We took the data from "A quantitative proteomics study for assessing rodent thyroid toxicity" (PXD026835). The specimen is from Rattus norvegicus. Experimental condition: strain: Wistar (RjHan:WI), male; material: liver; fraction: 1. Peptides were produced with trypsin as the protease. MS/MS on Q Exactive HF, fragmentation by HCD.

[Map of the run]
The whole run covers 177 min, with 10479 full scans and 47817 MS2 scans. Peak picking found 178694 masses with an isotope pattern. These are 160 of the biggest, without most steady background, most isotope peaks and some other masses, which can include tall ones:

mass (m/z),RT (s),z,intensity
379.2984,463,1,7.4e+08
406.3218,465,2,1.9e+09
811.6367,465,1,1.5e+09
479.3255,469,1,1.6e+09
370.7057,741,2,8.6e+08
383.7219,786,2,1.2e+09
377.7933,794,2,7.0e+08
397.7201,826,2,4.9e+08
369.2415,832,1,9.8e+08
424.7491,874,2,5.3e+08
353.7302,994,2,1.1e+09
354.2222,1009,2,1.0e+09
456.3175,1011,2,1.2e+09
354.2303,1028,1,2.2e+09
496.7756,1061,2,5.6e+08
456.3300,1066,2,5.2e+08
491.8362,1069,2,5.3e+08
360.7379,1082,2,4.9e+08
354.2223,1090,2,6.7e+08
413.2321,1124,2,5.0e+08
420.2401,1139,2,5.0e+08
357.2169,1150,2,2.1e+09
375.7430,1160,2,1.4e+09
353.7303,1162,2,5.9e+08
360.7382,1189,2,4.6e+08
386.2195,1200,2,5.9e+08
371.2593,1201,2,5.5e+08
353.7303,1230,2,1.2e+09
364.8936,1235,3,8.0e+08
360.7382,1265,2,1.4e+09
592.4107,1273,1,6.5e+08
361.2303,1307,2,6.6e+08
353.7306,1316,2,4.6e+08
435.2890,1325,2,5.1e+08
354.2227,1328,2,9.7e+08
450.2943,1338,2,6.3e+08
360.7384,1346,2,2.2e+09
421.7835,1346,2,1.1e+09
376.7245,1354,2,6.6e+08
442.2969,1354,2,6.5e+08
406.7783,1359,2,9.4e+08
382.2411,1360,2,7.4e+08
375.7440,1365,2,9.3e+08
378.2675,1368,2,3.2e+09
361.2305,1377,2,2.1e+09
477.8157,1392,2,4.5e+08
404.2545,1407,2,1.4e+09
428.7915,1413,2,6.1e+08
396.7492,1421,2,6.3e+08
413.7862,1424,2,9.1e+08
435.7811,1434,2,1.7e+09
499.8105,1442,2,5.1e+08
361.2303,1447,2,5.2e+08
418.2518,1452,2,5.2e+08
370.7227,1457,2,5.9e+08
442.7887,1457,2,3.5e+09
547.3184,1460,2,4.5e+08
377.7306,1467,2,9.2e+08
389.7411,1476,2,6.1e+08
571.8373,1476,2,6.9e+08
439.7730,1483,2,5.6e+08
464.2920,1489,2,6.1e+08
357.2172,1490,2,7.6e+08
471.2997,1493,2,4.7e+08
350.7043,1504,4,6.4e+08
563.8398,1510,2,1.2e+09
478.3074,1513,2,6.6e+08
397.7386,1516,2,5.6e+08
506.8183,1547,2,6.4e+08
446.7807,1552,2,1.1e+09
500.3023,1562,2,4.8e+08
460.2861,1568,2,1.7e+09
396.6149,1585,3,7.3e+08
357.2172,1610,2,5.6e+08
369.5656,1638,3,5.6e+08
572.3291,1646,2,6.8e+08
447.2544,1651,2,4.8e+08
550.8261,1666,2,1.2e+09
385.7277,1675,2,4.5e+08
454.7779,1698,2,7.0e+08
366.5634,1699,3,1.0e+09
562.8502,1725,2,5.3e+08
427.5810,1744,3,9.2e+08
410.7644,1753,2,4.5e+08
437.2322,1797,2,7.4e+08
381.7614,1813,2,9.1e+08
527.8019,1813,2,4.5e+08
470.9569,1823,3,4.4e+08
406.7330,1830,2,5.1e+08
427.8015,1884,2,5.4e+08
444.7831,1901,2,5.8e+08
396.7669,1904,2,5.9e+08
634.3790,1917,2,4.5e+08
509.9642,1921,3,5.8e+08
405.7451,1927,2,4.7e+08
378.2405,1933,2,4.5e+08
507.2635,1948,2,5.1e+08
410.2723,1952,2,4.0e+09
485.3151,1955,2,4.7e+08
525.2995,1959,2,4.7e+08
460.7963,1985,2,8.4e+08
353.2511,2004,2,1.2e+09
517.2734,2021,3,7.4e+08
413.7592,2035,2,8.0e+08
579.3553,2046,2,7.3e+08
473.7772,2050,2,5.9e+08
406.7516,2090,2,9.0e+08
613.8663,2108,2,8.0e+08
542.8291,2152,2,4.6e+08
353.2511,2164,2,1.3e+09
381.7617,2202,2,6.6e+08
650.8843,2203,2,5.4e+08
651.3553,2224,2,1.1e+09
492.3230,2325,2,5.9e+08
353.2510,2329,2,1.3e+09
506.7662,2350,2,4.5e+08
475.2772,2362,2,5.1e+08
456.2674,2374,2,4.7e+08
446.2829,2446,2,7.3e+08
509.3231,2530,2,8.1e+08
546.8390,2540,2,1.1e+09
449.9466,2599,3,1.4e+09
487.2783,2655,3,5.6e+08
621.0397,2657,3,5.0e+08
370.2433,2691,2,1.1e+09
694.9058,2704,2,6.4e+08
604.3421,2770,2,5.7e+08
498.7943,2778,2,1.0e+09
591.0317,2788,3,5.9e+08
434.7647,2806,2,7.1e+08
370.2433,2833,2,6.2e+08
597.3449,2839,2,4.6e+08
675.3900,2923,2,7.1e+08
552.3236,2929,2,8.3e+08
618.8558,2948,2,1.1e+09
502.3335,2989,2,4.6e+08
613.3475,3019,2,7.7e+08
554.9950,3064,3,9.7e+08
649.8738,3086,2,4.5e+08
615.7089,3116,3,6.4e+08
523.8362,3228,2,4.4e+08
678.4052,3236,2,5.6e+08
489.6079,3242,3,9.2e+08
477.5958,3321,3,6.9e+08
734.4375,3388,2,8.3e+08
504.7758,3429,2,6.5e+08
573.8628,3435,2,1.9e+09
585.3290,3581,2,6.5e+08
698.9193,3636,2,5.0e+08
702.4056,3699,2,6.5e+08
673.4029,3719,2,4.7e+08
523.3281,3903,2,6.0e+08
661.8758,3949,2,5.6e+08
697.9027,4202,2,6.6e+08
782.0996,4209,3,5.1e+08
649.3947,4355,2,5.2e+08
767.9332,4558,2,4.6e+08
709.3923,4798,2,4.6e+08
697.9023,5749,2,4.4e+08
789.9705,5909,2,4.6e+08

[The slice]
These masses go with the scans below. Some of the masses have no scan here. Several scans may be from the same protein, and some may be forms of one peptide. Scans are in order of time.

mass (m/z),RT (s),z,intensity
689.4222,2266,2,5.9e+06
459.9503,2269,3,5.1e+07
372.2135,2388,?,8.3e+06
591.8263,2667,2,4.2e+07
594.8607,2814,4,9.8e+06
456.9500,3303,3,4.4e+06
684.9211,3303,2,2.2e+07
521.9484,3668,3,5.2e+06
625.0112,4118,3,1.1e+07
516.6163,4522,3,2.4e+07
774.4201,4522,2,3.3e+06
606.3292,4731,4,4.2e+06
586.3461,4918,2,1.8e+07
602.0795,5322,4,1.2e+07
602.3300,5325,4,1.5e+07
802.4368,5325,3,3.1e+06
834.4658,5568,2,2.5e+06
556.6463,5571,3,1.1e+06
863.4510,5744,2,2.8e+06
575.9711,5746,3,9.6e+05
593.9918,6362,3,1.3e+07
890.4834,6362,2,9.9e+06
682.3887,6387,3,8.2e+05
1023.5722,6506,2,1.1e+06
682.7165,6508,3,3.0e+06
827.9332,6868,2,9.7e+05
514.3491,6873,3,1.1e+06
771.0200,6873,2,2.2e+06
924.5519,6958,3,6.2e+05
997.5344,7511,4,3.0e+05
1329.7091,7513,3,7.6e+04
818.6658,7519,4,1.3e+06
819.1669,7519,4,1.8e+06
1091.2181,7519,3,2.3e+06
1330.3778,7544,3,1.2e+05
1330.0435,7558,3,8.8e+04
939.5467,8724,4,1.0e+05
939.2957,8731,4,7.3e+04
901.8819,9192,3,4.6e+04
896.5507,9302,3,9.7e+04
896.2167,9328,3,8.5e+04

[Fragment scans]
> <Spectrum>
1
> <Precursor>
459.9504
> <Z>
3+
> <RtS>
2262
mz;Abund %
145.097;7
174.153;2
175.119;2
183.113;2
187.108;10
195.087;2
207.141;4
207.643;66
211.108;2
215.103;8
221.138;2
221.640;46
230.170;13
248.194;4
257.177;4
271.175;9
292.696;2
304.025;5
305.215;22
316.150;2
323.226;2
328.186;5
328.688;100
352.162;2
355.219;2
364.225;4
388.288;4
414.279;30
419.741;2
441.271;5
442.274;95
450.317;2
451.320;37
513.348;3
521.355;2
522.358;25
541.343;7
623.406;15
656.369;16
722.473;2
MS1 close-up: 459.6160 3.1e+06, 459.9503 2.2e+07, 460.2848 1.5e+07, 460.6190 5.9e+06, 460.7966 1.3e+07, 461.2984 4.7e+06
Explained peaks: y1 = 451.320, y2 = 522.358, y3 = 623.406, y4 = 722.473, b1 = 442.274, b1^2+ = 221.640, b2 = 541.343, b2^2+ = 271.175, b3 = 656.369, b3^2+ = 328.688, b5-H2O^2+ = 419.741, a1 = 414.279, a2 = 513.348, internal-VD-CO = 187.108, internal-VD = 215.103, internal-DVT = 316.150, whole tag = 305.215
Best hit: [+304.2071]-HVDVTAK[+304.2071]
Est. probability: 0.99
Alternative assignments: n/a

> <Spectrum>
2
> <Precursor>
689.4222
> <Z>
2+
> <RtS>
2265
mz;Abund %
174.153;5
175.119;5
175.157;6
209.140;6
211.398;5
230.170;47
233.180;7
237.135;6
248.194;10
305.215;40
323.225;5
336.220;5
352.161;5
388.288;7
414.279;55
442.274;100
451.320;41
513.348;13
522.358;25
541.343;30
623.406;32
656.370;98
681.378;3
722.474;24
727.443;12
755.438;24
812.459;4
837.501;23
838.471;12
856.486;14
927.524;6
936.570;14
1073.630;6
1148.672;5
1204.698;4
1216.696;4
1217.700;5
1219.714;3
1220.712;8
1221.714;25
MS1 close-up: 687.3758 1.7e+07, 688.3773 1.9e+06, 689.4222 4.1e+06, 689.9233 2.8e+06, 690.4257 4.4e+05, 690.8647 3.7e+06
Same neutral mass as scan 1, in a different charge state and at about the same time. Recurring here: scan 1's b1, b2, b3, y1, y2, y3 and y4.
Explained peaks: y1 = 451.320, y2 = 522.358, y3 = 623.406, y4 = 722.474, y5 = 837.501, y6 = 936.570, b1 = 442.274, b2 = 541.343, b3 = 656.370, b4 = 755.438, b5 = 856.486, b6 = 927.524, b5-H2O = 838.471, a1 = 414.279, a2 = 513.348, a4 = 727.443, whole tag = 305.215
Best hit: [+304.2071]-HVDVTAK[+304.2071]
Est. probability: 0.99
Alternative assignments: n/a

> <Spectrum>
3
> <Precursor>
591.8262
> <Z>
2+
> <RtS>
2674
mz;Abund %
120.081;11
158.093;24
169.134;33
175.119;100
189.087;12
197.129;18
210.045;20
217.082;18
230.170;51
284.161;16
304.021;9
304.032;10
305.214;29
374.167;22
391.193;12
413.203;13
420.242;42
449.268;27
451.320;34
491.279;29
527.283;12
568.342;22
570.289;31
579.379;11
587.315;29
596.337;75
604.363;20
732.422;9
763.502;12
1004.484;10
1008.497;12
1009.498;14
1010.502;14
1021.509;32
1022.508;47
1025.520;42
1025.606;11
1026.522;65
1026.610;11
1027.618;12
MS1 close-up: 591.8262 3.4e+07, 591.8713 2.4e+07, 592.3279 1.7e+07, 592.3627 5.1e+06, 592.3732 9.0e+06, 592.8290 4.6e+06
Explained peaks: y1 = 175.119, y3 = 391.193, y5 = 587.315, b2 = 449.268, b3 = 596.337, y1-NH3 = 158.093, y3-NH3 = 374.167, y5-NH3 = 570.289, a3 = 568.342, internal-PVS = 284.161, internal-PVSE = 413.203, F immonium = 120.081, whole tag = 305.214
Best hit: [+304.2071]-GSFPVSER
Est. probability: 0.98
Alternative assignments: n/a

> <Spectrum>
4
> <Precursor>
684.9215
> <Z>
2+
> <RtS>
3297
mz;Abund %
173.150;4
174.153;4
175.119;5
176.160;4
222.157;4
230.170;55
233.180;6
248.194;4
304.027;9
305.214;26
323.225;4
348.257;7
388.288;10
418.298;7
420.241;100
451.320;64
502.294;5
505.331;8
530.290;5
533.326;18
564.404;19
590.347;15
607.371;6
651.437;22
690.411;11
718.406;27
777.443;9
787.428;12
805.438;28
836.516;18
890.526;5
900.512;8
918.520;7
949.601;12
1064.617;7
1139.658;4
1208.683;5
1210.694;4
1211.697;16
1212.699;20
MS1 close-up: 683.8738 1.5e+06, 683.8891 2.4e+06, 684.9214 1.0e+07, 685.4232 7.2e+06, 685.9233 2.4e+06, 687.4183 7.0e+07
Explained peaks: y1 = 451.320, y2 = 564.404, y3 = 651.437, y5 = 836.516, y6 = 949.601, b1 = 420.241, b2 = 533.326, b3 = 590.347, b4 = 718.406, b5 = 805.438, b6 = 918.520, b5-H2O = 787.428, b6-H2O = 900.512, a2 = 505.331, a4 = 690.411, a5 = 777.443, a6 = 890.526, whole tag = 305.214
Best hit: [+304.2071]-DIGQSIK[+304.2071]
Est. probability: 0.99
Alternative assignments: n/a

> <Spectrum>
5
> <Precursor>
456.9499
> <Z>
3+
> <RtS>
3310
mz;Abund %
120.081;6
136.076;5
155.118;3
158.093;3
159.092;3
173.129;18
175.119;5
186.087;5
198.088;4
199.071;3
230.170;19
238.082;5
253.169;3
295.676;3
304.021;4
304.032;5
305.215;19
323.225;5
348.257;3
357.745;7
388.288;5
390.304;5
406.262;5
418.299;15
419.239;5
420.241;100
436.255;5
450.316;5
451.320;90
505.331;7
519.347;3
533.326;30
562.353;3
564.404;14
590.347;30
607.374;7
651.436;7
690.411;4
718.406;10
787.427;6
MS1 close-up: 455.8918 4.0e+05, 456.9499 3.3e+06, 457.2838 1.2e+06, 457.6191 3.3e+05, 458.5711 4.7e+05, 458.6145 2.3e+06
Same neutral mass as scan 4, at another charge and at about the same time. Recurring here: scan 4's b1, b2, b3, b4, y1, y2 and y3.
Explained peaks: y1 = 451.320, y2 = 564.404, y3 = 651.436, b1 = 420.241, b2 = 533.326, b3 = 590.347, b4 = 718.406, b5-H2O = 787.427, a2 = 505.331, a3 = 562.353, a4 = 690.411, internal-GQ-CO = 158.093, internal-GQ = 186.087, whole tag = 305.215
Best hit: [+304.2071]-DIGQSIK[+304.2071]
Est. probability: 0.99
Alternative assignments: n/a

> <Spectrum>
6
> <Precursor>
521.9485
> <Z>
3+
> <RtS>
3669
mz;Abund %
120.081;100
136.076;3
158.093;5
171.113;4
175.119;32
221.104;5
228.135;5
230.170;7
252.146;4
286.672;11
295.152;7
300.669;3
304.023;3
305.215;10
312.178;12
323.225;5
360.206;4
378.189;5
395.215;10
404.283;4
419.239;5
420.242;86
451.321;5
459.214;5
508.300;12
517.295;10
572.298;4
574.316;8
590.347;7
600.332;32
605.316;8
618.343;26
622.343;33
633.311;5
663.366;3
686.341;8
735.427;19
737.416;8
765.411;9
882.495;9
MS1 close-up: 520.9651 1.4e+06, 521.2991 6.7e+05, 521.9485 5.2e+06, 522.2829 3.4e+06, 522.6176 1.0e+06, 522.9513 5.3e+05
Explained peaks: y1 = 175.119, y2 = 312.178, y3 = 459.214, y4 = 572.298, y5 = 686.341, b1 = 420.242, b2 = 517.295, b3 = 618.343, b4 = 765.411, y1-NH3 = 158.093, y2-NH3 = 295.152, y3-CH4SO = 395.215, y4-CH4SO = 508.300, y5-CH4SO = 622.343, y6-CH4SO = 735.427, y7-CH4SO = 882.495, b3-H2O = 600.332, a3 = 590.347, a4 = 737.416, internal-LN = 228.135, F immonium = 120.081, whole tag = 305.215
Best hit: [+304.2071]-DPTFLNLM[+15.9949]HR
Est. probability: 0.99
Alternative assignments: n/a

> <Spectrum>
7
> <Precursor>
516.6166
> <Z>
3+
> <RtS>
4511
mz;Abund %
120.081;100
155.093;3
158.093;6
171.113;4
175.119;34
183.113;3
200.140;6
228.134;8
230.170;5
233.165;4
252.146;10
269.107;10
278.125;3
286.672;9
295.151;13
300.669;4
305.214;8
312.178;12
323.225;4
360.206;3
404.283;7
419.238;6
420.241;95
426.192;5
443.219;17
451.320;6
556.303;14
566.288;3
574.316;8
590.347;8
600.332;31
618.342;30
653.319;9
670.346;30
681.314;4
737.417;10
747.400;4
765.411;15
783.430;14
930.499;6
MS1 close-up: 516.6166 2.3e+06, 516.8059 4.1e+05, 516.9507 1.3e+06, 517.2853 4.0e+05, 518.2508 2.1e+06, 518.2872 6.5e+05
Against scan 6, this peptide measures about 16.00 Da lighter. Shared peaks include scan 6's b1, b3, b4, y1 and y2. Moved by the same mass: scan 6's y3 to 443.219, y4 to 556.303, y5 to 670.346.
Explained peaks: y1 = 175.119, y2 = 312.178, y3 = 443.219, y4 = 556.303, y5 = 670.346, y6 = 783.430, y7 = 930.499, b1 = 420.241, b3 = 618.342, b4 = 765.411, y1-NH3 = 158.093, y2-NH3 = 295.151, y3-NH3 = 426.192, y5-NH3 = 653.319, b3-H2O = 600.332, b4-H2O = 747.400, a3 = 590.347, a4 = 737.417, internal-LN-CO = 200.140, internal-LN = 228.134, internal-MH = 269.107, F immonium = 120.081, whole tag = 305.214
Best hit: [+304.2071]-DPTFLNLMHR
Est. probability: 0.99
Alternative assignments: n/a

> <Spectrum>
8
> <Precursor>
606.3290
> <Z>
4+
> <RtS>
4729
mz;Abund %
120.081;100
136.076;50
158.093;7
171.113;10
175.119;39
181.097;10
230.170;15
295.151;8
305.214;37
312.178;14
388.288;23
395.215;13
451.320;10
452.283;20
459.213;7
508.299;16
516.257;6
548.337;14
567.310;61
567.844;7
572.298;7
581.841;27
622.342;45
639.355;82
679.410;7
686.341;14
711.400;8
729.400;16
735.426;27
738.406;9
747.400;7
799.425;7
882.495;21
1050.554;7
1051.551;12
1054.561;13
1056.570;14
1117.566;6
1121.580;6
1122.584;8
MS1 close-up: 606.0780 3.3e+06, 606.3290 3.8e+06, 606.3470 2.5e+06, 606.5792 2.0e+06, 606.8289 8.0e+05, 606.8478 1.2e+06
Explained peaks: y1 = 175.119, y2 = 312.178, y3 = 459.213, y4 = 572.298, y5 = 686.341, y6 = 799.425, b1 = 452.283, b2 = 567.310, b4^2+ = 581.841, b5^2+ = 639.355, b7^2+ = 738.406, y1-NH3 = 158.093, y2-NH3 = 295.151, y3-CH4SO = 395.215, y4-CH4SO = 508.299, y5-CH4SO = 622.342, y6-CH4SO = 735.426, y7-CH4SO = 882.495, b7-H2O^2+ = 729.400, internal-K[+304.2071]D = 548.337, internal-DYK[+304.2071] = 711.400, F immonium = 120.081, Y immonium = 136.076, whole tag = 305.214
Best hit: [+304.2071]-FDYK[+304.2071]DPTFLNLM[+15.9949]HR at M+1
Est. probability: 0.99
Alternative assignments: n/a

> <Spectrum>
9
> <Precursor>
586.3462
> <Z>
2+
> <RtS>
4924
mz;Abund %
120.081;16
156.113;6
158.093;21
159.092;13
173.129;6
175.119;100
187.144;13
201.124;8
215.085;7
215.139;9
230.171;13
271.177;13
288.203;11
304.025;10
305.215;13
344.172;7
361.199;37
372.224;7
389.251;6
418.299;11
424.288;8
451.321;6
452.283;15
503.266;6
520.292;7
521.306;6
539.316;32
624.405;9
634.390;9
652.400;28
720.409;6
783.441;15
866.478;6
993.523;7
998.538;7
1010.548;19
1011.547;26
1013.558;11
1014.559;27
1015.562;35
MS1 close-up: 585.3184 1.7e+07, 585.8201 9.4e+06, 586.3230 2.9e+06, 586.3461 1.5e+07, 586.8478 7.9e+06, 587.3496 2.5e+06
Explained peaks: y1 = 175.119, y2 = 288.203, y3 = 389.251, y4 = 520.292, y6 = 720.409, b1 = 452.283, b2 = 539.316, b3 = 652.400, b4 = 783.441, y1-NH3 = 158.093, y2-NH3 = 271.177, y3-NH3 = 372.224, y4-NH3 = 503.266, b2-H2O = 521.306, b3-H2O = 634.390, b5-H2O = 866.478, a1 = 424.288, a3 = 624.405, internal-SI-CO = 173.129, internal-TL-CO = 187.144, internal-SI = 201.124, internal-TL = 215.139, F immonium = 120.081, whole tag = 305.215
Best hit: [+304.2071]-FSIMTLR
Est. probability: 0.50
Alternative assignments: [+304.2071]-FSLMTLR - 0.50

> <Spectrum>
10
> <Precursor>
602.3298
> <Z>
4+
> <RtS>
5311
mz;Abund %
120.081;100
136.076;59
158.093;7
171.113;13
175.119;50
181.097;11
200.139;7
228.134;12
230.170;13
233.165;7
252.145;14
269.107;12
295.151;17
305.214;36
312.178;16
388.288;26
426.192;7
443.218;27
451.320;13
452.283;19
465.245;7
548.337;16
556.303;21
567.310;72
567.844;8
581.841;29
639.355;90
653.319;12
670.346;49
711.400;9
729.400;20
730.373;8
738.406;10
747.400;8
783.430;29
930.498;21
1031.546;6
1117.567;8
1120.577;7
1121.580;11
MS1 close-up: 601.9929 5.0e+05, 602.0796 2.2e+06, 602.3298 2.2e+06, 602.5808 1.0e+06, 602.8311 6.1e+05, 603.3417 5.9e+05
Explained peaks: y1 = 175.119, y2 = 312.178, y3 = 443.218, y4 = 556.303, y5 = 670.346, y6 = 783.430, y7 = 930.498, y8 = 1031.546, b1 = 452.283, b2 = 567.310, b3 = 730.373, b4^2+ = 581.841, b5^2+ = 639.355, b7^2+ = 738.406, y1-NH3 = 158.093, y2-NH3 = 295.151, y3-NH3 = 426.192, y5-NH3 = 653.319, b7-H2O^2+ = 729.400, internal-LN-CO = 200.139, internal-LN = 228.134, internal-MH = 269.107, internal-K[+304.2071]D = 548.337, internal-DYK[+304.2071] = 711.400, F immonium = 120.081, Y immonium = 136.076, whole tag = 305.214
Best hit: [+304.2071]-FDYK[+304.2071]DPTFLNLMHR at M+1
Est. probability: 0.99
Alternative assignments: n/a

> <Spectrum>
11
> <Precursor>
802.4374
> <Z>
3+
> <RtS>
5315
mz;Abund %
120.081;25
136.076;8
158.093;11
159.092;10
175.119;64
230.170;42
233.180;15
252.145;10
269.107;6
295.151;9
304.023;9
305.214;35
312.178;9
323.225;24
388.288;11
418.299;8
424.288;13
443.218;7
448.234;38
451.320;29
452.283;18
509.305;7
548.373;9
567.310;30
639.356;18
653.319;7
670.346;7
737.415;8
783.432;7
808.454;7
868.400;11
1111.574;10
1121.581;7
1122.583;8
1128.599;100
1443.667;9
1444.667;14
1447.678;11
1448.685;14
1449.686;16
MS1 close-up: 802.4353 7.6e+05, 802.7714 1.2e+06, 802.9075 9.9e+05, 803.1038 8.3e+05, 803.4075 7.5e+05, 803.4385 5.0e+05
Relative to scan 7, this peptide measures about 857.46 Da heavier. Shared peaks include that scan's y1, y2, y3, y5 and y6.
Explained peaks: y1 = 175.119, y2 = 312.178, y3 = 443.218, y5 = 670.346, y6 = 783.432, y9 = 1128.599, b1 = 452.283, b2 = 567.310, b5^2+ = 639.356, y1-NH3 = 158.093, y2-NH3 = 295.151, y5-NH3 = 653.319, y9-NH3 = 1111.574, a1 = 424.288, internal-MH = 269.107, internal-YK[+304.2071]DP = 808.454, F immonium = 120.081, Y immonium = 136.076, whole tag = 305.214
Best hit: [+304.2071]-FDYK[+304.2071]DPTFLNLMHR
Est. probability: 0.99
Alternative assignments: n/a

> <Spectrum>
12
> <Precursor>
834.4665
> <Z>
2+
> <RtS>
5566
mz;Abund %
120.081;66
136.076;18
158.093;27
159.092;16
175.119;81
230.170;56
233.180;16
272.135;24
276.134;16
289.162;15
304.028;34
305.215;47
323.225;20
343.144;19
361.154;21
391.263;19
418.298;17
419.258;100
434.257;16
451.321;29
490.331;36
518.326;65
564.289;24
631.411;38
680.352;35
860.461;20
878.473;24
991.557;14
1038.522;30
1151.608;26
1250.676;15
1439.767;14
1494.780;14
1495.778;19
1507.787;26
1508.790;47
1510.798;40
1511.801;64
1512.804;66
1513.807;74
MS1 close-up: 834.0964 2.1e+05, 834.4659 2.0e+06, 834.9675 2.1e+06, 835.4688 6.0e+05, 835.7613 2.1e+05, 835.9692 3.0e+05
Explained peaks: y1 = 175.119, y2 = 289.162, y4 = 564.289, b1 = 419.258, b2 = 518.326, b3 = 631.411, b5 = 878.473, b6 = 991.557, y1-NH3 = 158.093, y2-NH3 = 272.135, b5-H2O = 860.461, a1 = 391.263, a2 = 490.331, internal-FQ = 276.134, internal-IC[+57.0215]S-H2O = 343.144, internal-IC[+57.0215]S = 361.154, F immonium = 120.081, whole tag = 305.215
Best hit: [+304.2071]-NVIC[+57.0215]SIIFQNR
Est. probability: 0.99
Alternative assignments: n/a

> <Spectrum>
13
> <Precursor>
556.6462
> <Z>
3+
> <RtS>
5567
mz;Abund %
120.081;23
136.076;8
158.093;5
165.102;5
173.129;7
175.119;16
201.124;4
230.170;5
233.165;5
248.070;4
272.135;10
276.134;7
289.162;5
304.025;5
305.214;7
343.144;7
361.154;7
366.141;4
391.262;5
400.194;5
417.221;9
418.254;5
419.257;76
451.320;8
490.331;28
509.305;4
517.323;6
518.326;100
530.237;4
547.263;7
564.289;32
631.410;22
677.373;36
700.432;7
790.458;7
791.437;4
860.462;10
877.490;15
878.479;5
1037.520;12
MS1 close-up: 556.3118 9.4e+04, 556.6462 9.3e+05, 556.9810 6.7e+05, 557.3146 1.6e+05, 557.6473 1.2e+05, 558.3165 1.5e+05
The same neutral mass as scan 12, at another charge and at about the same time. The peaks in common include that scan's b1, b2, b3, b5, y1, y2 and y4.
Explained peaks: y1 = 175.119, y2 = 289.162, y3 = 417.221, y4 = 564.289, y5 = 677.373, y6 = 790.458, y7 = 877.490, y8 = 1037.520, b1 = 419.257, b2 = 518.326, b3 = 631.410, b4 = 791.437, b5 = 878.479, y1-NH3 = 158.093, y2-NH3 = 272.135, y3-NH3 = 400.194, y4-NH3 = 547.263, b5-H2O = 860.462, a1 = 391.262, a2 = 490.331, internal-SI-CO = 173.129, internal-SI = 201.124, internal-C[+57.0215]S = 248.070, internal-FQ = 276.134, internal-IC[+57.0215]S-H2O = 343.144, internal-IC[+57.0215]S = 361.154, F immonium = 120.081, whole tag = 305.214
Best hit: [+304.2071]-NVIC[+57.0215]SIIFQNR
Est. probability: 0.99
Alternative assignments: n/a

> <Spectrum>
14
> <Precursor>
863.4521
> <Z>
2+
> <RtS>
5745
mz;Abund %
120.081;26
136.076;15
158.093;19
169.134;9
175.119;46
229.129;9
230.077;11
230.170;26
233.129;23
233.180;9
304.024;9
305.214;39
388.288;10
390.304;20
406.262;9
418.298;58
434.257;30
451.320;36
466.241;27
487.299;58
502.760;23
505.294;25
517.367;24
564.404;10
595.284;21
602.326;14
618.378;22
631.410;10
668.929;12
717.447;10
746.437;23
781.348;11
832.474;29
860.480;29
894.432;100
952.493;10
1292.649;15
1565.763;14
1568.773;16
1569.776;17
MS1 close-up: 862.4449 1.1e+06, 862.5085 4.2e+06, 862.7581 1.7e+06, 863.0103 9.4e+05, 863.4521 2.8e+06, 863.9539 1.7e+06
Explained peaks: y1 = 175.119, y4 = 466.241, y5 = 595.284, y7 = 781.348, y8 = 894.432, y12 = 1292.649, b1 = 434.257, b2 = 505.294, b3 = 618.378, b4 = 717.447, b5 = 832.474, y1-NH3 = 158.093, a1 = 406.262, F immonium = 120.081, whole tag = 305.214
Best hit: [+304.2071]-EALVDLGEEFSGR
Est. probability: 0.99
Alternative assignments: n/a

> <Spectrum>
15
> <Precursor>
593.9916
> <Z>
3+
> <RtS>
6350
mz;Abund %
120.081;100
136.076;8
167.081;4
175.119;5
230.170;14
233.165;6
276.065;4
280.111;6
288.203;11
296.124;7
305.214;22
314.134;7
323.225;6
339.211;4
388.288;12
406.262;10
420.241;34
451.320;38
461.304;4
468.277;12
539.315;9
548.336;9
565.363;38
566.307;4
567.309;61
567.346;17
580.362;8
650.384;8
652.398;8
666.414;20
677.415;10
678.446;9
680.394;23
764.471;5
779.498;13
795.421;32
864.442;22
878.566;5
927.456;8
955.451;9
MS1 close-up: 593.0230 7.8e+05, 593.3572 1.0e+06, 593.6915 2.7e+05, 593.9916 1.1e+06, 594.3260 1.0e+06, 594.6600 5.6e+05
Explained peaks: y1 = 451.320, y2 = 565.363, y3 = 678.446, b1 = 420.241, b2 = 567.309, b3 = 680.394, b4 = 795.421, b5 = 955.451, y2-NH3 = 548.336, a2 = 539.315, a3 = 652.398, a5 = 927.456, internal-DC[+57.0215] = 276.065, F immonium = 120.081, whole tag = 305.214
Best hit: [+304.2071]-DFIDC[+57.0215]FLNK[+304.2071]
Est. probability: 0.99
Alternative assignments: n/a

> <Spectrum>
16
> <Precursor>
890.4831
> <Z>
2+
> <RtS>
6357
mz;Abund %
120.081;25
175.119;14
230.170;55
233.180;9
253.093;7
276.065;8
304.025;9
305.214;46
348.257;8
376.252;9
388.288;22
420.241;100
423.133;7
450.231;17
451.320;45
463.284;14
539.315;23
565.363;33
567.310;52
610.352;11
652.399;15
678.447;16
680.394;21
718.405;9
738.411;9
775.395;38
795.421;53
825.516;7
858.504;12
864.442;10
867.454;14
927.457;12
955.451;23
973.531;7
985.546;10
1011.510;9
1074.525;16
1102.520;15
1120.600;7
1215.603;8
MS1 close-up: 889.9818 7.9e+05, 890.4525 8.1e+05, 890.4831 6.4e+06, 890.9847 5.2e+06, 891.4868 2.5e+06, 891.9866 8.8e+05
The same neutral mass as scan 15, at another charge and at about the same time. The peaks in common include scan 15's b1, b2, b3, b4, b5, y1, y2 and y3.
Explained peaks: y1 = 451.320, y2 = 565.363, y3 = 678.447, y4 = 825.516, y5 = 985.546, b1 = 420.241, b2 = 567.310, b3 = 680.394, b4 = 795.421, b5 = 955.451, b6 = 1102.520, b7 = 1215.603, a2 = 539.315, a3 = 652.399, a5 = 927.457, a6 = 1074.525, internal-DC[+57.0215] = 276.065, internal-DC[+57.0215]F = 423.133, F immonium = 120.081, whole tag = 305.214
Best hit: [+304.2071]-DFIDC[+57.0215]FLNK[+304.2071]
Est. probability: 0.99
Alternative assignments: n/a

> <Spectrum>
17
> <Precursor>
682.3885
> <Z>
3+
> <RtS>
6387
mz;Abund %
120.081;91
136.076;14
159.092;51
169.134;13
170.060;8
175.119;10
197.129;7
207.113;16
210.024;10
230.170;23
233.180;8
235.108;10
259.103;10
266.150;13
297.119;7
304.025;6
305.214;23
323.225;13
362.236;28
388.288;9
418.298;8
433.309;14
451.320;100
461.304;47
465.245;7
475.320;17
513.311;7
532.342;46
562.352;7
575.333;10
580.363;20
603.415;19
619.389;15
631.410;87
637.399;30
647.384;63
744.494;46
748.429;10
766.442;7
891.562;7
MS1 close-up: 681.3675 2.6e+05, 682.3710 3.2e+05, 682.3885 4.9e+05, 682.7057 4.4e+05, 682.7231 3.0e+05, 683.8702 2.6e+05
Explained peaks: y1 = 451.320, y2 = 637.399, b1 = 362.236, b2 = 475.320, b3 = 532.342, b4 = 631.410, b5 = 744.494, b6 = 891.562, y1-H2O = 433.309, y2-H2O = 619.389, y3-NH3 = 748.429, a4 = 603.415, internal-FS-CO = 207.113, internal-FS = 235.108, internal-SNG = 259.103, F immonium = 120.081, W immonium = 159.092, whole tag = 305.214
Best hit: [+304.2071]-GLGVIFSNGMQWK[+304.2071]
Est. probability: 0.99
Alternative assignments: n/a

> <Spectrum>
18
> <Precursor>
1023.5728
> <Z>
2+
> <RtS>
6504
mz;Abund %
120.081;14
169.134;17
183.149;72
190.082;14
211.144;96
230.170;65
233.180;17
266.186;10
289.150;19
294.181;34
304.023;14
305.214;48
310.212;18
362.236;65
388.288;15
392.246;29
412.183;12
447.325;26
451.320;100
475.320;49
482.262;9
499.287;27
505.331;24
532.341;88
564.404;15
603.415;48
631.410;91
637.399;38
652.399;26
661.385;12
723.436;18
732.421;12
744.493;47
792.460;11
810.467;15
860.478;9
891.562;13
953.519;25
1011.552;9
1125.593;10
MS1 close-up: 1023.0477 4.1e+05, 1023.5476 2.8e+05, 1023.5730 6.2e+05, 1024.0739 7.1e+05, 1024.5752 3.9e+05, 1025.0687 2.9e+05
Compared with scan 17, this peptide measures about 0.99 Da heavier. The peaks in common include scan 17's b1, b2, b3, b4, b5, b6, y1 and y2.
Explained peaks: y1 = 451.320, y2 = 637.399, y5 = 953.519, b1 = 362.236, b2 = 475.320, b3 = 532.341, b4 = 631.410, b5 = 744.493, b6 = 891.562, a2 = 447.325, a4 = 603.415, F immonium = 120.081, whole tag = 305.214
Best hit: [+304.2071]-GLGVIFSN[+0.9840]GMQWK[+304.2071]
Est. probability: 0.95
Alternative assignments: n/a

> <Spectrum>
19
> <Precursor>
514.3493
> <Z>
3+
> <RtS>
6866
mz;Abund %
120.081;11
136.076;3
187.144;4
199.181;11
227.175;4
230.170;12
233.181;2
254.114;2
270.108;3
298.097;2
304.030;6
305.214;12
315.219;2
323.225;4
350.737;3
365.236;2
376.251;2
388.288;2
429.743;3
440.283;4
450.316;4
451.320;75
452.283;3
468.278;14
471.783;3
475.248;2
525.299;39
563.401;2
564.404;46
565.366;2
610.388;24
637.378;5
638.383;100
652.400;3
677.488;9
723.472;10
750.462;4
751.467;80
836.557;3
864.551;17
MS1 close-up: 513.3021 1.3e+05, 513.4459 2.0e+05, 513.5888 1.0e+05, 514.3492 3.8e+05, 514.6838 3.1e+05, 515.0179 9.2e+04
Explained peaks: y1 = 451.320, y2 = 564.404, y3 = 677.488, b1 = 468.278, b2 = 525.299, b3 = 638.383, b4 = 751.467, b5 = 864.551, a1 = 440.283, a3 = 610.388, a4 = 723.472, a5 = 836.557, internal-LL-CO = 199.181, internal-LL = 227.175, Y immonium = 136.076, whole tag = 305.214
Best hit: [+304.2071]-YGLLLLLK[+304.2071]
Est. probability: 0.99
Alternative assignments: n/a

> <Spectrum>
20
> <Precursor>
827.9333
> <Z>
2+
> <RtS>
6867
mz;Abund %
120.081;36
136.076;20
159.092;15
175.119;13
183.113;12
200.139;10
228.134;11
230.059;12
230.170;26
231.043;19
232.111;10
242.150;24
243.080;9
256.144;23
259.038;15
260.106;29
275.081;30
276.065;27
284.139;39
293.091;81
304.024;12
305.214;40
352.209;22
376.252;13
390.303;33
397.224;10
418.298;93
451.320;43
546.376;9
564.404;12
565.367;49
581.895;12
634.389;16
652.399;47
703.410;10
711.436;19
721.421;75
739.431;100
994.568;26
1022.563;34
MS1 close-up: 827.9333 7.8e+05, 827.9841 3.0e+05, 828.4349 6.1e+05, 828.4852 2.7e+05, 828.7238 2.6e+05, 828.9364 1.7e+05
Explained peaks: y2 = 293.091, b1 = 418.298, b2 = 565.367, b3 = 652.399, b4 = 739.431, b6 = 1022.563, y2-H2O = 275.081, y2-NH3 = 276.065, b3-H2O = 634.389, b4-H2O = 721.421, a1 = 390.303, a4 = 711.436, a6 = 994.568, internal-QV-CO = 200.139, internal-QV = 228.134, internal-VC[+57.0215]-CO = 232.111, internal-LQ = 242.150, internal-PW-CO = 256.144, internal-VC[+57.0215] = 260.106, internal-PW = 284.139, internal-PWL = 397.224, F immonium = 120.081, W immonium = 159.092, whole tag = 305.214
Best hit: [+304.2071]-LFSSPWLQVC[+57.0215]N
Est. probability: 0.99
Alternative assignments: n/a

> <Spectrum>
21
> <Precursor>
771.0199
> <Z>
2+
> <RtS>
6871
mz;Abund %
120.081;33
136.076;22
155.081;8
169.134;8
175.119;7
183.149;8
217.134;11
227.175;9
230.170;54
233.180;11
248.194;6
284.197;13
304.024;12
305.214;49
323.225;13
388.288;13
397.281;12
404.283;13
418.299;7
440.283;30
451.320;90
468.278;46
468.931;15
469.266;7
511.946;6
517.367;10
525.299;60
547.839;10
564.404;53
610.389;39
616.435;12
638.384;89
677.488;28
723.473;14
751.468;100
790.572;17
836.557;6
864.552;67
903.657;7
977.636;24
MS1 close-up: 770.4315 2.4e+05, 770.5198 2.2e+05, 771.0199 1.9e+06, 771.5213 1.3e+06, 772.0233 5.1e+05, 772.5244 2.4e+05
Same neutral mass as scan 19, at another charge and at about the same time. Recurring here: that scan's b1, b2, b3, b4, b5, y1, y2 and y3.
Explained peaks: y1 = 451.320, y2 = 564.404, y3 = 677.488, y4 = 790.572, y5 = 903.657, b1 = 468.278, b2 = 525.299, b3 = 638.384, b4 = 751.468, b5 = 864.552, b6 = 977.636, a1 = 440.283, a3 = 610.389, a4 = 723.473, a5 = 836.557, internal-LL = 227.175, internal-GLL = 284.197, internal-GLLL = 397.281, Y immonium = 136.076, whole tag = 305.214
Best hit: [+304.2071]-YGLLLLLK[+304.2071]
Est. probability: 0.99
Alternative assignments: n/a

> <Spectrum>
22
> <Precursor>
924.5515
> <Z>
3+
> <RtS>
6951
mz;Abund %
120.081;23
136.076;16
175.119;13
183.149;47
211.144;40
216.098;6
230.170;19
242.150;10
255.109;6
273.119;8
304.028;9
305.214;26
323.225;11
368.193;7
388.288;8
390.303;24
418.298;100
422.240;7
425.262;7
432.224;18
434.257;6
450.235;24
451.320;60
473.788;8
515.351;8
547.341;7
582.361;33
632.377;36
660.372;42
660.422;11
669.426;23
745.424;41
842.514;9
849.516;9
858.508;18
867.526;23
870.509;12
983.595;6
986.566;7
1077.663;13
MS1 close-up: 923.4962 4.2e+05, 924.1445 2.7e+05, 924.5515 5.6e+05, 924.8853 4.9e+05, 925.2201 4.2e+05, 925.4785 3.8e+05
Explained peaks: y1 = 451.320, y2 = 582.361, y3 = 745.424, y4 = 858.508, y5 = 986.566, b1 = 418.298, b2 = 515.351, b4 = 669.426, b6 = 867.526, b8 = 1077.663, b6-H2O = 849.516, a1 = 390.303, internal-PL-CO = 183.149, internal-PL = 211.144, internal-NT = 216.098, internal-LQ = 242.150, internal-GNT-H2O = 255.109, internal-GNT = 273.119, internal-PPGPT = 450.235, Y immonium = 136.076, whole tag = 305.214
Best hit: [+304.2071]-LPPGPTPLPIIGNTLQIYMK[+304.2071]
Est. probability: 0.99
Alternative assignments: n/a

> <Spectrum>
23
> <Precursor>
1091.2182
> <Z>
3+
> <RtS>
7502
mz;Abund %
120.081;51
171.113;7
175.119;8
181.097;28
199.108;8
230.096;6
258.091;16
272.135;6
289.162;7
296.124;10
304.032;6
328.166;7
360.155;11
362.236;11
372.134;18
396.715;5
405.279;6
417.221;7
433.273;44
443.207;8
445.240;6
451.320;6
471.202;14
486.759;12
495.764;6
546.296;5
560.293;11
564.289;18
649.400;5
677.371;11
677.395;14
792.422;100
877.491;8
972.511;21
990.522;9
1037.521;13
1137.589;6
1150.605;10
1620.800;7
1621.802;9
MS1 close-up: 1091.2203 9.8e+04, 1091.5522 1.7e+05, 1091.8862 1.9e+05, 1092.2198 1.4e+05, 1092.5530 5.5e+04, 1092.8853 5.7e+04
Against scan 12, the neutral mass is about 1603.71 Da heavier. Recurring here: scan 12's y1, y2 and y4.
Explained peaks: y1 = 175.119, y2 = 289.162, y3 = 417.221, y4 = 564.289, y5 = 677.371, y7 = 877.491, y8 = 1037.521, y9 = 1150.605, y13 = 1620.800, b1 = 362.236, b2 = 433.273, b4 = 677.395, b5 = 792.422, b7 = 990.522, b8 = 1137.589, y2-NH3 = 272.135, b7-H2O = 972.511, a2 = 405.279, a4 = 649.400, internal-LG = 171.113, internal-PT-H2O = 181.097, internal-PT = 199.108, internal-PC[+57.0215]-CO = 230.096, internal-PC[+57.0215] = 258.091, internal-PFD = 360.155, internal-PC[+57.0215]N = 372.134, internal-PC[+57.0215]NV = 471.202, F immonium = 120.081, y13 iso1 = 1621.802
Best hit: [+304.2071]-GAPFDPTFILGC[+57.0215]APC[+57.0215]NVIC[+57.0215]SIIFQNR
Est. probability: 0.99
Alternative assignments: n/a

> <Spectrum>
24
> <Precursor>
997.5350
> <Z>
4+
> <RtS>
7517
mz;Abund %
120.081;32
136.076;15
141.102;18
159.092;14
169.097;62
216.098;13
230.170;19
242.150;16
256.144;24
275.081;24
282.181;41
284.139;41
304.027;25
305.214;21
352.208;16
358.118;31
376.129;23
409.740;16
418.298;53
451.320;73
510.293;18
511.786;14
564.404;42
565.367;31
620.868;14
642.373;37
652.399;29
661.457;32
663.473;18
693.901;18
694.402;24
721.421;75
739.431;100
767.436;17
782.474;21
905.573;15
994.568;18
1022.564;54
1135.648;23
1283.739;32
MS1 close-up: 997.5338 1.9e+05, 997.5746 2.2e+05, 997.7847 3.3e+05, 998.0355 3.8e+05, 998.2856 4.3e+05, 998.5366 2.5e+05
Compared with scan 20, this peptide measures about 2332.26 Da heavier. The peaks in common include that scan's b1, b2, b3, b4 and b6.
Explained peaks: y1 = 451.320, y2 = 564.404, y3 = 663.473, y5 = 905.573, y9 = 1283.739, y9^2+ = 642.373, b1 = 418.298, b2 = 565.367, b3 = 652.399, b4 = 739.431, b6 = 1022.564, b7 = 1135.648, b4-H2O = 721.421, a6 = 994.568, internal-PA-CO = 141.102, internal-PA = 169.097, internal-NT = 216.098, internal-LQ = 242.150, internal-PW-CO = 256.144, internal-C[+57.0215]N = 275.081, internal-PAI = 282.181, internal-PW = 284.139, internal-C[+57.0215]NT-H2O = 358.118, internal-C[+57.0215]NT = 376.129, internal-PAIID = 510.293, F immonium = 120.081, Y immonium = 136.076, W immonium = 159.092, whole tag = 305.214
Best hit: [+304.2071]-LFSSPWLQVC[+57.0215]NTFPAIIDYFPGSHNQVLK[+304.2071]
Est. probability: 0.90
Alternative assignments: n/a

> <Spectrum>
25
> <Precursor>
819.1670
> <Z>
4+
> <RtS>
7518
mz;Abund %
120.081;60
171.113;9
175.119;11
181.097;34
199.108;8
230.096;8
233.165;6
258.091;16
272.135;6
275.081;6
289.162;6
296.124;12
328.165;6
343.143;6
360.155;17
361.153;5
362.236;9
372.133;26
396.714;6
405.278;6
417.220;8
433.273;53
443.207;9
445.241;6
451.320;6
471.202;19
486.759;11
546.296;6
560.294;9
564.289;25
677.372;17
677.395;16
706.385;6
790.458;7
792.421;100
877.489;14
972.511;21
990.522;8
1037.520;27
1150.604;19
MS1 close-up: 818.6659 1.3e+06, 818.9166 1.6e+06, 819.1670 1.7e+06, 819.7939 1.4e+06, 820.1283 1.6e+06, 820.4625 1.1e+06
Explained peaks: y1 = 175.119, y2 = 289.162, y3 = 417.220, y4 = 564.289, y5 = 677.372, y6 = 790.458, y7 = 877.489, y8 = 1037.520, y9 = 1150.604, b1 = 362.236, b2 = 433.273, b4 = 677.395, b5 = 792.421, b7 = 990.522, y2-NH3 = 272.135, b7-H2O = 972.511, a2 = 405.278, internal-LG = 171.113, internal-PT-H2O = 181.097, internal-PT = 199.108, internal-PC[+57.0215]-CO = 230.096, internal-PC[+57.0215] = 258.091, internal-C[+57.0215]N = 275.081, internal-IC[+57.0215]S-H2O = 343.143, internal-PFD = 360.155, internal-IC[+57.0215]S = 361.153, internal-PC[+57.0215]N = 372.133, internal-PC[+57.0215]NV = 471.202, F immonium = 120.081
Best hit: [+304.2071]-GAPFDPTFILGC[+57.0215]APC[+57.0215]NVIC[+57.0215]SIIFQNR at M+2
Est. probability: 0.98
Alternative assignments: n/a

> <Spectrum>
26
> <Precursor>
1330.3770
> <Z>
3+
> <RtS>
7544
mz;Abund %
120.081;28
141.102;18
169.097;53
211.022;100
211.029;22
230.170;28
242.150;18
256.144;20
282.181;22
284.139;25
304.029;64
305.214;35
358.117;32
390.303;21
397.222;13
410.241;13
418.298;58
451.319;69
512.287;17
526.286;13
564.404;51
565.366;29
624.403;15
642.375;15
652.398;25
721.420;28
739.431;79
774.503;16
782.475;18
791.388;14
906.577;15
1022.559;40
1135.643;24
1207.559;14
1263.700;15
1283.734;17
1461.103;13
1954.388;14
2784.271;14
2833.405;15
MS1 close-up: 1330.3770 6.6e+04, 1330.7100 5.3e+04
Explained peaks: y1 = 451.319, y2 = 564.404, y9 = 1283.734, y9^2+ = 642.375, b1 = 418.298, b2 = 565.366, b3 = 652.398, b4 = 739.431, b6 = 1022.559, b7 = 1135.643, b8 = 1263.700, y4-NH3 = 774.503, b4-H2O = 721.420, a1 = 390.303, a3 = 624.403, internal-PA-CO = 141.102, internal-PA = 169.097, internal-LQ = 242.150, internal-PW-CO = 256.144, internal-PAI = 282.181, internal-PW = 284.139, internal-PWL = 397.222, F immonium = 120.081, whole tag = 305.214
Best hit: [+304.2071]-LFSSPWLQVC[+57.0215]NTFPAIIDYFPGSHNQVLK[+304.2071] at M+2
Est. probability: 0.85
Alternative assignments: n/a

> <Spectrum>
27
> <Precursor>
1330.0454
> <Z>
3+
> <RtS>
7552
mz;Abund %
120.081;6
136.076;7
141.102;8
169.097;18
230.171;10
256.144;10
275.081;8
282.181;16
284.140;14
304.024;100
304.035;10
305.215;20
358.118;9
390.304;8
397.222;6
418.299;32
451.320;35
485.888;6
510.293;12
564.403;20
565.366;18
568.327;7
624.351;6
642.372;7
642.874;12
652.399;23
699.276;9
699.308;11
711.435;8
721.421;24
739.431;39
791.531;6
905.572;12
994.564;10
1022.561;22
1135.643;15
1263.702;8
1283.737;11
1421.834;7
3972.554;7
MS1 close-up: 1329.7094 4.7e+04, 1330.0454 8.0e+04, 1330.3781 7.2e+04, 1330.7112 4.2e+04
Explained peaks: y1 = 451.320, y2 = 564.403, y4 = 791.531, y5 = 905.572, y9 = 1283.737, y9^2+ = 642.372, b1 = 418.299, b2 = 565.366, b3 = 652.399, b4 = 739.431, b6 = 1022.561, b7 = 1135.643, b8 = 1263.702, b4-H2O = 721.421, a1 = 390.304, a4 = 711.435, a6 = 994.564, internal-PA-CO = 141.102, internal-PA = 169.097, internal-PW-CO = 256.144, internal-C[+57.0215]N = 275.081, internal-PAI = 282.181, internal-PW = 284.140, internal-PWL = 397.222, internal-PAIID = 510.293, internal-PWLQV = 624.351, F immonium = 120.081, Y immonium = 136.076, whole tag = 305.215, y9^2+ iso1 = 642.874
Best hit: [+304.2071]-LFSSPWLQVC[+57.0215]NTFPAIIDYFPGSHNQVLK[+304.2071] at M+1
Est. probability: 0.90
Alternative assignments: n/a

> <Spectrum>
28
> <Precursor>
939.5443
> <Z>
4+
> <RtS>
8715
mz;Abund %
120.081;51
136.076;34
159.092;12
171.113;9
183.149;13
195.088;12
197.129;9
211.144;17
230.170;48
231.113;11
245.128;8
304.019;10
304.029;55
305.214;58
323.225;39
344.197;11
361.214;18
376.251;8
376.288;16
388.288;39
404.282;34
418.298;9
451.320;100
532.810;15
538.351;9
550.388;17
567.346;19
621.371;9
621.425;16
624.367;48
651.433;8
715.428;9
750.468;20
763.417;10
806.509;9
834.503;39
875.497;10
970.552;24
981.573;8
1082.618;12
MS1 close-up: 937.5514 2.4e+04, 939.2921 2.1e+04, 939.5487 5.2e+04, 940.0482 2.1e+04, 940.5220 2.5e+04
Explained peaks: y1 = 451.320, y2 = 550.388, y3 = 621.425, y4 = 750.468, y6 = 970.552, b1 = 404.282, b2 = 567.346, b3 = 624.367, b5 = 834.503, b6 = 981.573, b7 = 1082.618, a1 = 376.288, a5 = 806.509, internal-LG = 171.113, internal-PI-CO = 183.149, internal-HG = 195.088, internal-PI = 211.144, internal-PF = 245.128, internal-PFV = 344.197, internal-GMK[+304.2071] = 621.371, F immonium = 120.081, Y immonium = 136.076, whole tag = 305.214
Best hit: [+304.2071]-VYGPIFTLYLGMK[+304.2071]PFVVLHGYEAVK[+304.2071] at M+1
Est. probability: 0.90
Alternative assignments: n/a

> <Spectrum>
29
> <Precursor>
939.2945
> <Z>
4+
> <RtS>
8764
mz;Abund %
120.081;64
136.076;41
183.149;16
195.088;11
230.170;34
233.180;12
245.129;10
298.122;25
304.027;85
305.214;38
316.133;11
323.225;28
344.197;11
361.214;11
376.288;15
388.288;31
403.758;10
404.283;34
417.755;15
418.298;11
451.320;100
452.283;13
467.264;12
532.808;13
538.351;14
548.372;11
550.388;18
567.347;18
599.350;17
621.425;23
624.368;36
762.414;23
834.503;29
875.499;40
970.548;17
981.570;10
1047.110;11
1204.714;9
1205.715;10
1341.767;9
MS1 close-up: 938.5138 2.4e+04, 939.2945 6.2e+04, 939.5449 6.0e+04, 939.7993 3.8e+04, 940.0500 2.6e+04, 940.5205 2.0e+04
Explained peaks: y1 = 451.320, y2 = 550.388, y3 = 621.425, y6 = 970.548, b1 = 404.283, b2 = 567.347, b3 = 624.368, b5 = 834.503, b6 = 981.570, a1 = 376.288, internal-HG = 195.088, internal-PF = 245.129, internal-PFV = 344.197, F immonium = 120.081, Y immonium = 136.076, whole tag = 305.214
Best hit: [+304.2071]-VYGPIFTLYLGMK[+304.2071]PFVVLHGYEAVK[+304.2071]
Est. probability: 0.90
Alternative assignments: n/a

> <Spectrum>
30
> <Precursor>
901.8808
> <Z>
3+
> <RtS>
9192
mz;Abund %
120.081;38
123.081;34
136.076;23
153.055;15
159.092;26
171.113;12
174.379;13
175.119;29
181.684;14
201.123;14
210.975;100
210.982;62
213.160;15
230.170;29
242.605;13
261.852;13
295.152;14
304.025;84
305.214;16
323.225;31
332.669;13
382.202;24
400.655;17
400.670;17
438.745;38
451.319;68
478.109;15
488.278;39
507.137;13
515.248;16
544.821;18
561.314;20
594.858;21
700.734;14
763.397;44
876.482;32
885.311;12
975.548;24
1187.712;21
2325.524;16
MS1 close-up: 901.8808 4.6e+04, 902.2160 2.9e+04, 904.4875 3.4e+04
Explained peaks: y1 = 175.119, y4 = 561.314, b4 = 763.397, b5 = 876.482, b6 = 975.548, b8 = 1187.712, W immonium = 159.092, whole tag = 305.214
Best hit: [+304.2071]-M[+15.9949]DPVLVLVLTLSSLLLLSLWR at M+2
Est. probability: 0.90
Alternative assignments: n/a

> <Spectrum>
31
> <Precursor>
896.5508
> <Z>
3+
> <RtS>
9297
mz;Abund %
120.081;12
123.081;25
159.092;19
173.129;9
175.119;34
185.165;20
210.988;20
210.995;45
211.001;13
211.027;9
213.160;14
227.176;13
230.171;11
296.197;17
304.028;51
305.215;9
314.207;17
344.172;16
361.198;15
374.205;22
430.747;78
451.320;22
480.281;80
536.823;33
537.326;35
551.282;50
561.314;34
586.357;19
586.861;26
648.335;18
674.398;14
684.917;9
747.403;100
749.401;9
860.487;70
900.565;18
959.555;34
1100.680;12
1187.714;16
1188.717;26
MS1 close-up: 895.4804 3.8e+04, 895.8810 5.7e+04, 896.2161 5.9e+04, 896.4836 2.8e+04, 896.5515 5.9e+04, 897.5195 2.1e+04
Explained peaks: y1 = 175.119, y2 = 361.198, y4 = 561.314, y5 = 674.398, y7 = 900.565, y9 = 1100.680, y10 = 1187.714, b2 = 551.282, b3 = 648.335, b4 = 747.403, b5 = 860.487, b6 = 959.555, y2-NH3 = 344.172, internal-VL-CO = 185.165, internal-VL = 213.160, internal-LL = 227.176, internal-VLT-H2O = 296.197, internal-VLT = 314.207, W immonium = 159.092, whole tag = 305.215, y10 iso1 = 1188.717
Best hit: [+304.2071]-MDPVLVLVLTLSSLLLLSLWR at M+2
Est. probability: 0.99
Alternative assignments: n/a

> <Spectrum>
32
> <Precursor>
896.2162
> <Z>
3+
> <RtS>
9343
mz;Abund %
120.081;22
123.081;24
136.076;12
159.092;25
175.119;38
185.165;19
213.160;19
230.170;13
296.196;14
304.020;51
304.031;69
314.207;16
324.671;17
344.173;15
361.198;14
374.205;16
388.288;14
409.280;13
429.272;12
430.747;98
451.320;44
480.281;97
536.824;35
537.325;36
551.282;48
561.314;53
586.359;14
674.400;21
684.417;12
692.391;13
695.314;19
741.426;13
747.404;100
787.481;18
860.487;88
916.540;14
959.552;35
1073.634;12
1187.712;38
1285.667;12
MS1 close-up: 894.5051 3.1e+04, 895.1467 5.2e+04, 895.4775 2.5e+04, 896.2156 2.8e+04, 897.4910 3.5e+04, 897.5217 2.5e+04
Explained peaks: y1 = 175.119, y2 = 361.198, y4 = 561.314, y5 = 674.400, y6 = 787.481, y10 = 1187.712, b2 = 551.282, b4 = 747.404, b5 = 860.487, b6 = 959.552, y2-NH3 = 344.173, internal-VLT-H2O = 296.196, internal-VLT = 314.207, internal-PVLV = 409.280, W immonium = 159.092
Best hit: [+304.2071]-MDPVLVLVLTLSSLLLLSLWR at M+1
Est. probability: 0.99
Alternative assignments: n/a

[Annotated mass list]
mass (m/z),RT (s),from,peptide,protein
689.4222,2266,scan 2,[+304.2071]-HVDVTAK[+304.2071],Cyp2c11
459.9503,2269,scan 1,[+304.2071]-HVDVTAK[+304.2071],Cyp2c11
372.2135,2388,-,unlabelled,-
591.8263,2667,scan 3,[+304.2071]-GSFPVSER,Cyp2c11
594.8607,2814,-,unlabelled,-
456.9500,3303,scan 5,[+304.2071]-DIGQSIK[+304.2071],Cyp2c11
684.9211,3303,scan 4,[+304.2071]-DIGQSIK[+304.2071],Cyp2c11
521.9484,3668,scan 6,[+304.2071]-DPTFLNLM[+15.9949]HR,Cyp2c11
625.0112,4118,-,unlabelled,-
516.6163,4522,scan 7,[+304.2071]-DPTFLNLMHR,Cyp2c11
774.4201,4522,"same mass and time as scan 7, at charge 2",[+304.2071]-DPTFLNLMHR,Cyp2c11
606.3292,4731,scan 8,[+304.2071]-FDYK[+304.2071]DPTFLNLM[+15.9949]HR at M+1,Cyp2c11
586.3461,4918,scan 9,[+304.2071]-FSIMTLR (I or L uncertain),Cyp2c11 (or a close relative)
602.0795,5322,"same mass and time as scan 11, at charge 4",[+304.2071]-FDYK[+304.2071]DPTFLNLMHR,Cyp2c11
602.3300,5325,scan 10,[+304.2071]-FDYK[+304.2071]DPTFLNLMHR at M+1,Cyp2c11
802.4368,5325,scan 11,[+304.2071]-FDYK[+304.2071]DPTFLNLMHR,Cyp2c11
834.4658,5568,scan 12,[+304.2071]-NVIC[+57.0215]SIIFQNR,Cyp2c11 (or a close relative)
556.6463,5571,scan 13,[+304.2071]-NVIC[+57.0215]SIIFQNR,Cyp2c11 (or a close relative)
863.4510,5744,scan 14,[+304.2071]-EALVDLGEEFSGR,Cyp2c11
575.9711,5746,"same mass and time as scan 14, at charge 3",[+304.2071]-EALVDLGEEFSGR,Cyp2c11
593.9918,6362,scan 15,[+304.2071]-DFIDC[+57.0215]FLNK[+304.2071],Cyp2c11
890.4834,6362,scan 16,[+304.2071]-DFIDC[+57.0215]FLNK[+304.2071],Cyp2c11
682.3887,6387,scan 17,[+304.2071]-GLGVIFSNGMQWK[+304.2071],Cyp2c11
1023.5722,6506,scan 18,[+304.2071]-GLGVIFSN[+0.9840]GMQWK[+304.2071],Cyp2c11
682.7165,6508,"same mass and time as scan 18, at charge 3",[+304.2071]-GLGVIFSN[+0.9840]GMQWK[+304.2071],Cyp2c11
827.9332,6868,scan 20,[+304.2071]-LFSSPWLQVC[+57.0215]N,Cyp2c11
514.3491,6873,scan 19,[+304.2071]-YGLLLLLK[+304.2071],Cyp2c11 (or a close relative)
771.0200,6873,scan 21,[+304.2071]-YGLLLLLK[+304.2071],Cyp2c11 (or a close relative)
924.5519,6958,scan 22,[+304.2071]-LPPGPTPLPIIGNTLQIYMK[+304.2071],Cyp2c11
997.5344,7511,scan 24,[+304.2071]-LFSSPWLQVC[+57.0215]NTFPAIIDYFPGSHNQVLK[+304.2071],Cyp2c11
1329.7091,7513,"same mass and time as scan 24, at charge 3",[+304.2071]-LFSSPWLQVC[+57.0215]NTFPAIIDYFPGSHNQVLK[+304.2071],Cyp2c11
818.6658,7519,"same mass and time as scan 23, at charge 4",[+304.2071]-GAPFDPTFILGC[+57.0215]APC[+57.0215]NVIC[+57.0215]SIIFQNR,Cyp2c11
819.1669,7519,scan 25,[+304.2071]-GAPFDPTFILGC[+57.0215]APC[+57.0215]NVIC[+57.0215]SIIFQNR at M+2,Cyp2c11
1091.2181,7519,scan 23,[+304.2071]-GAPFDPTFILGC[+57.0215]APC[+57.0215]NVIC[+57.0215]SIIFQNR,Cyp2c11
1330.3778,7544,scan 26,[+304.2071]-LFSSPWLQVC[+57.0215]NTFPAIIDYFPGSHNQVLK[+304.2071] at M+2,Cyp2c11
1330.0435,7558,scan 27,[+304.2071]-LFSSPWLQVC[+57.0215]NTFPAIIDYFPGSHNQVLK[+304.2071] at M+1,Cyp2c11
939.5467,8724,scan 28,[+304.2071]-VYGPIFTLYLGMK[+304.2071]PFVVLHGYEAVK[+304.2071] at M+1,Cyp2c11
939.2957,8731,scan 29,[+304.2071]-VYGPIFTLYLGMK[+304.2071]PFVVLHGYEAVK[+304.2071],Cyp2c11
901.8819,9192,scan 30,[+304.2071]-M[+15.9949]DPVLVLVLTLSSLLLLSLWR at M+2,Cyp2c11
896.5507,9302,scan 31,[+304.2071]-MDPVLVLVLTLSSLLLLSLWR at M+2,Cyp2c11
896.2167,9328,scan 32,[+304.2071]-MDPVLVLVLTLSSLLLLSLWR at M+1,Cyp2c11

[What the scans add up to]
- Scans 1, 2, 3, 4, 5, 6, 7, 8, 9, 10, 11, 12, 13, 14, 15, 16, 17, 18, 19, 20, 21, 22, 23, 24, 25, 26, 27, 28, 29, 30, 31 and 32: 17 peptides of Cytochrome P450 2C11 (Cyp2c11, P08683). These scans cover residues 1-21, 29-55, 60-105, 109-121, 126-132, 161-200, 207-235, 262-270 and 308-322 of its 500 residues. 3 of the peptides could also come from a close relative.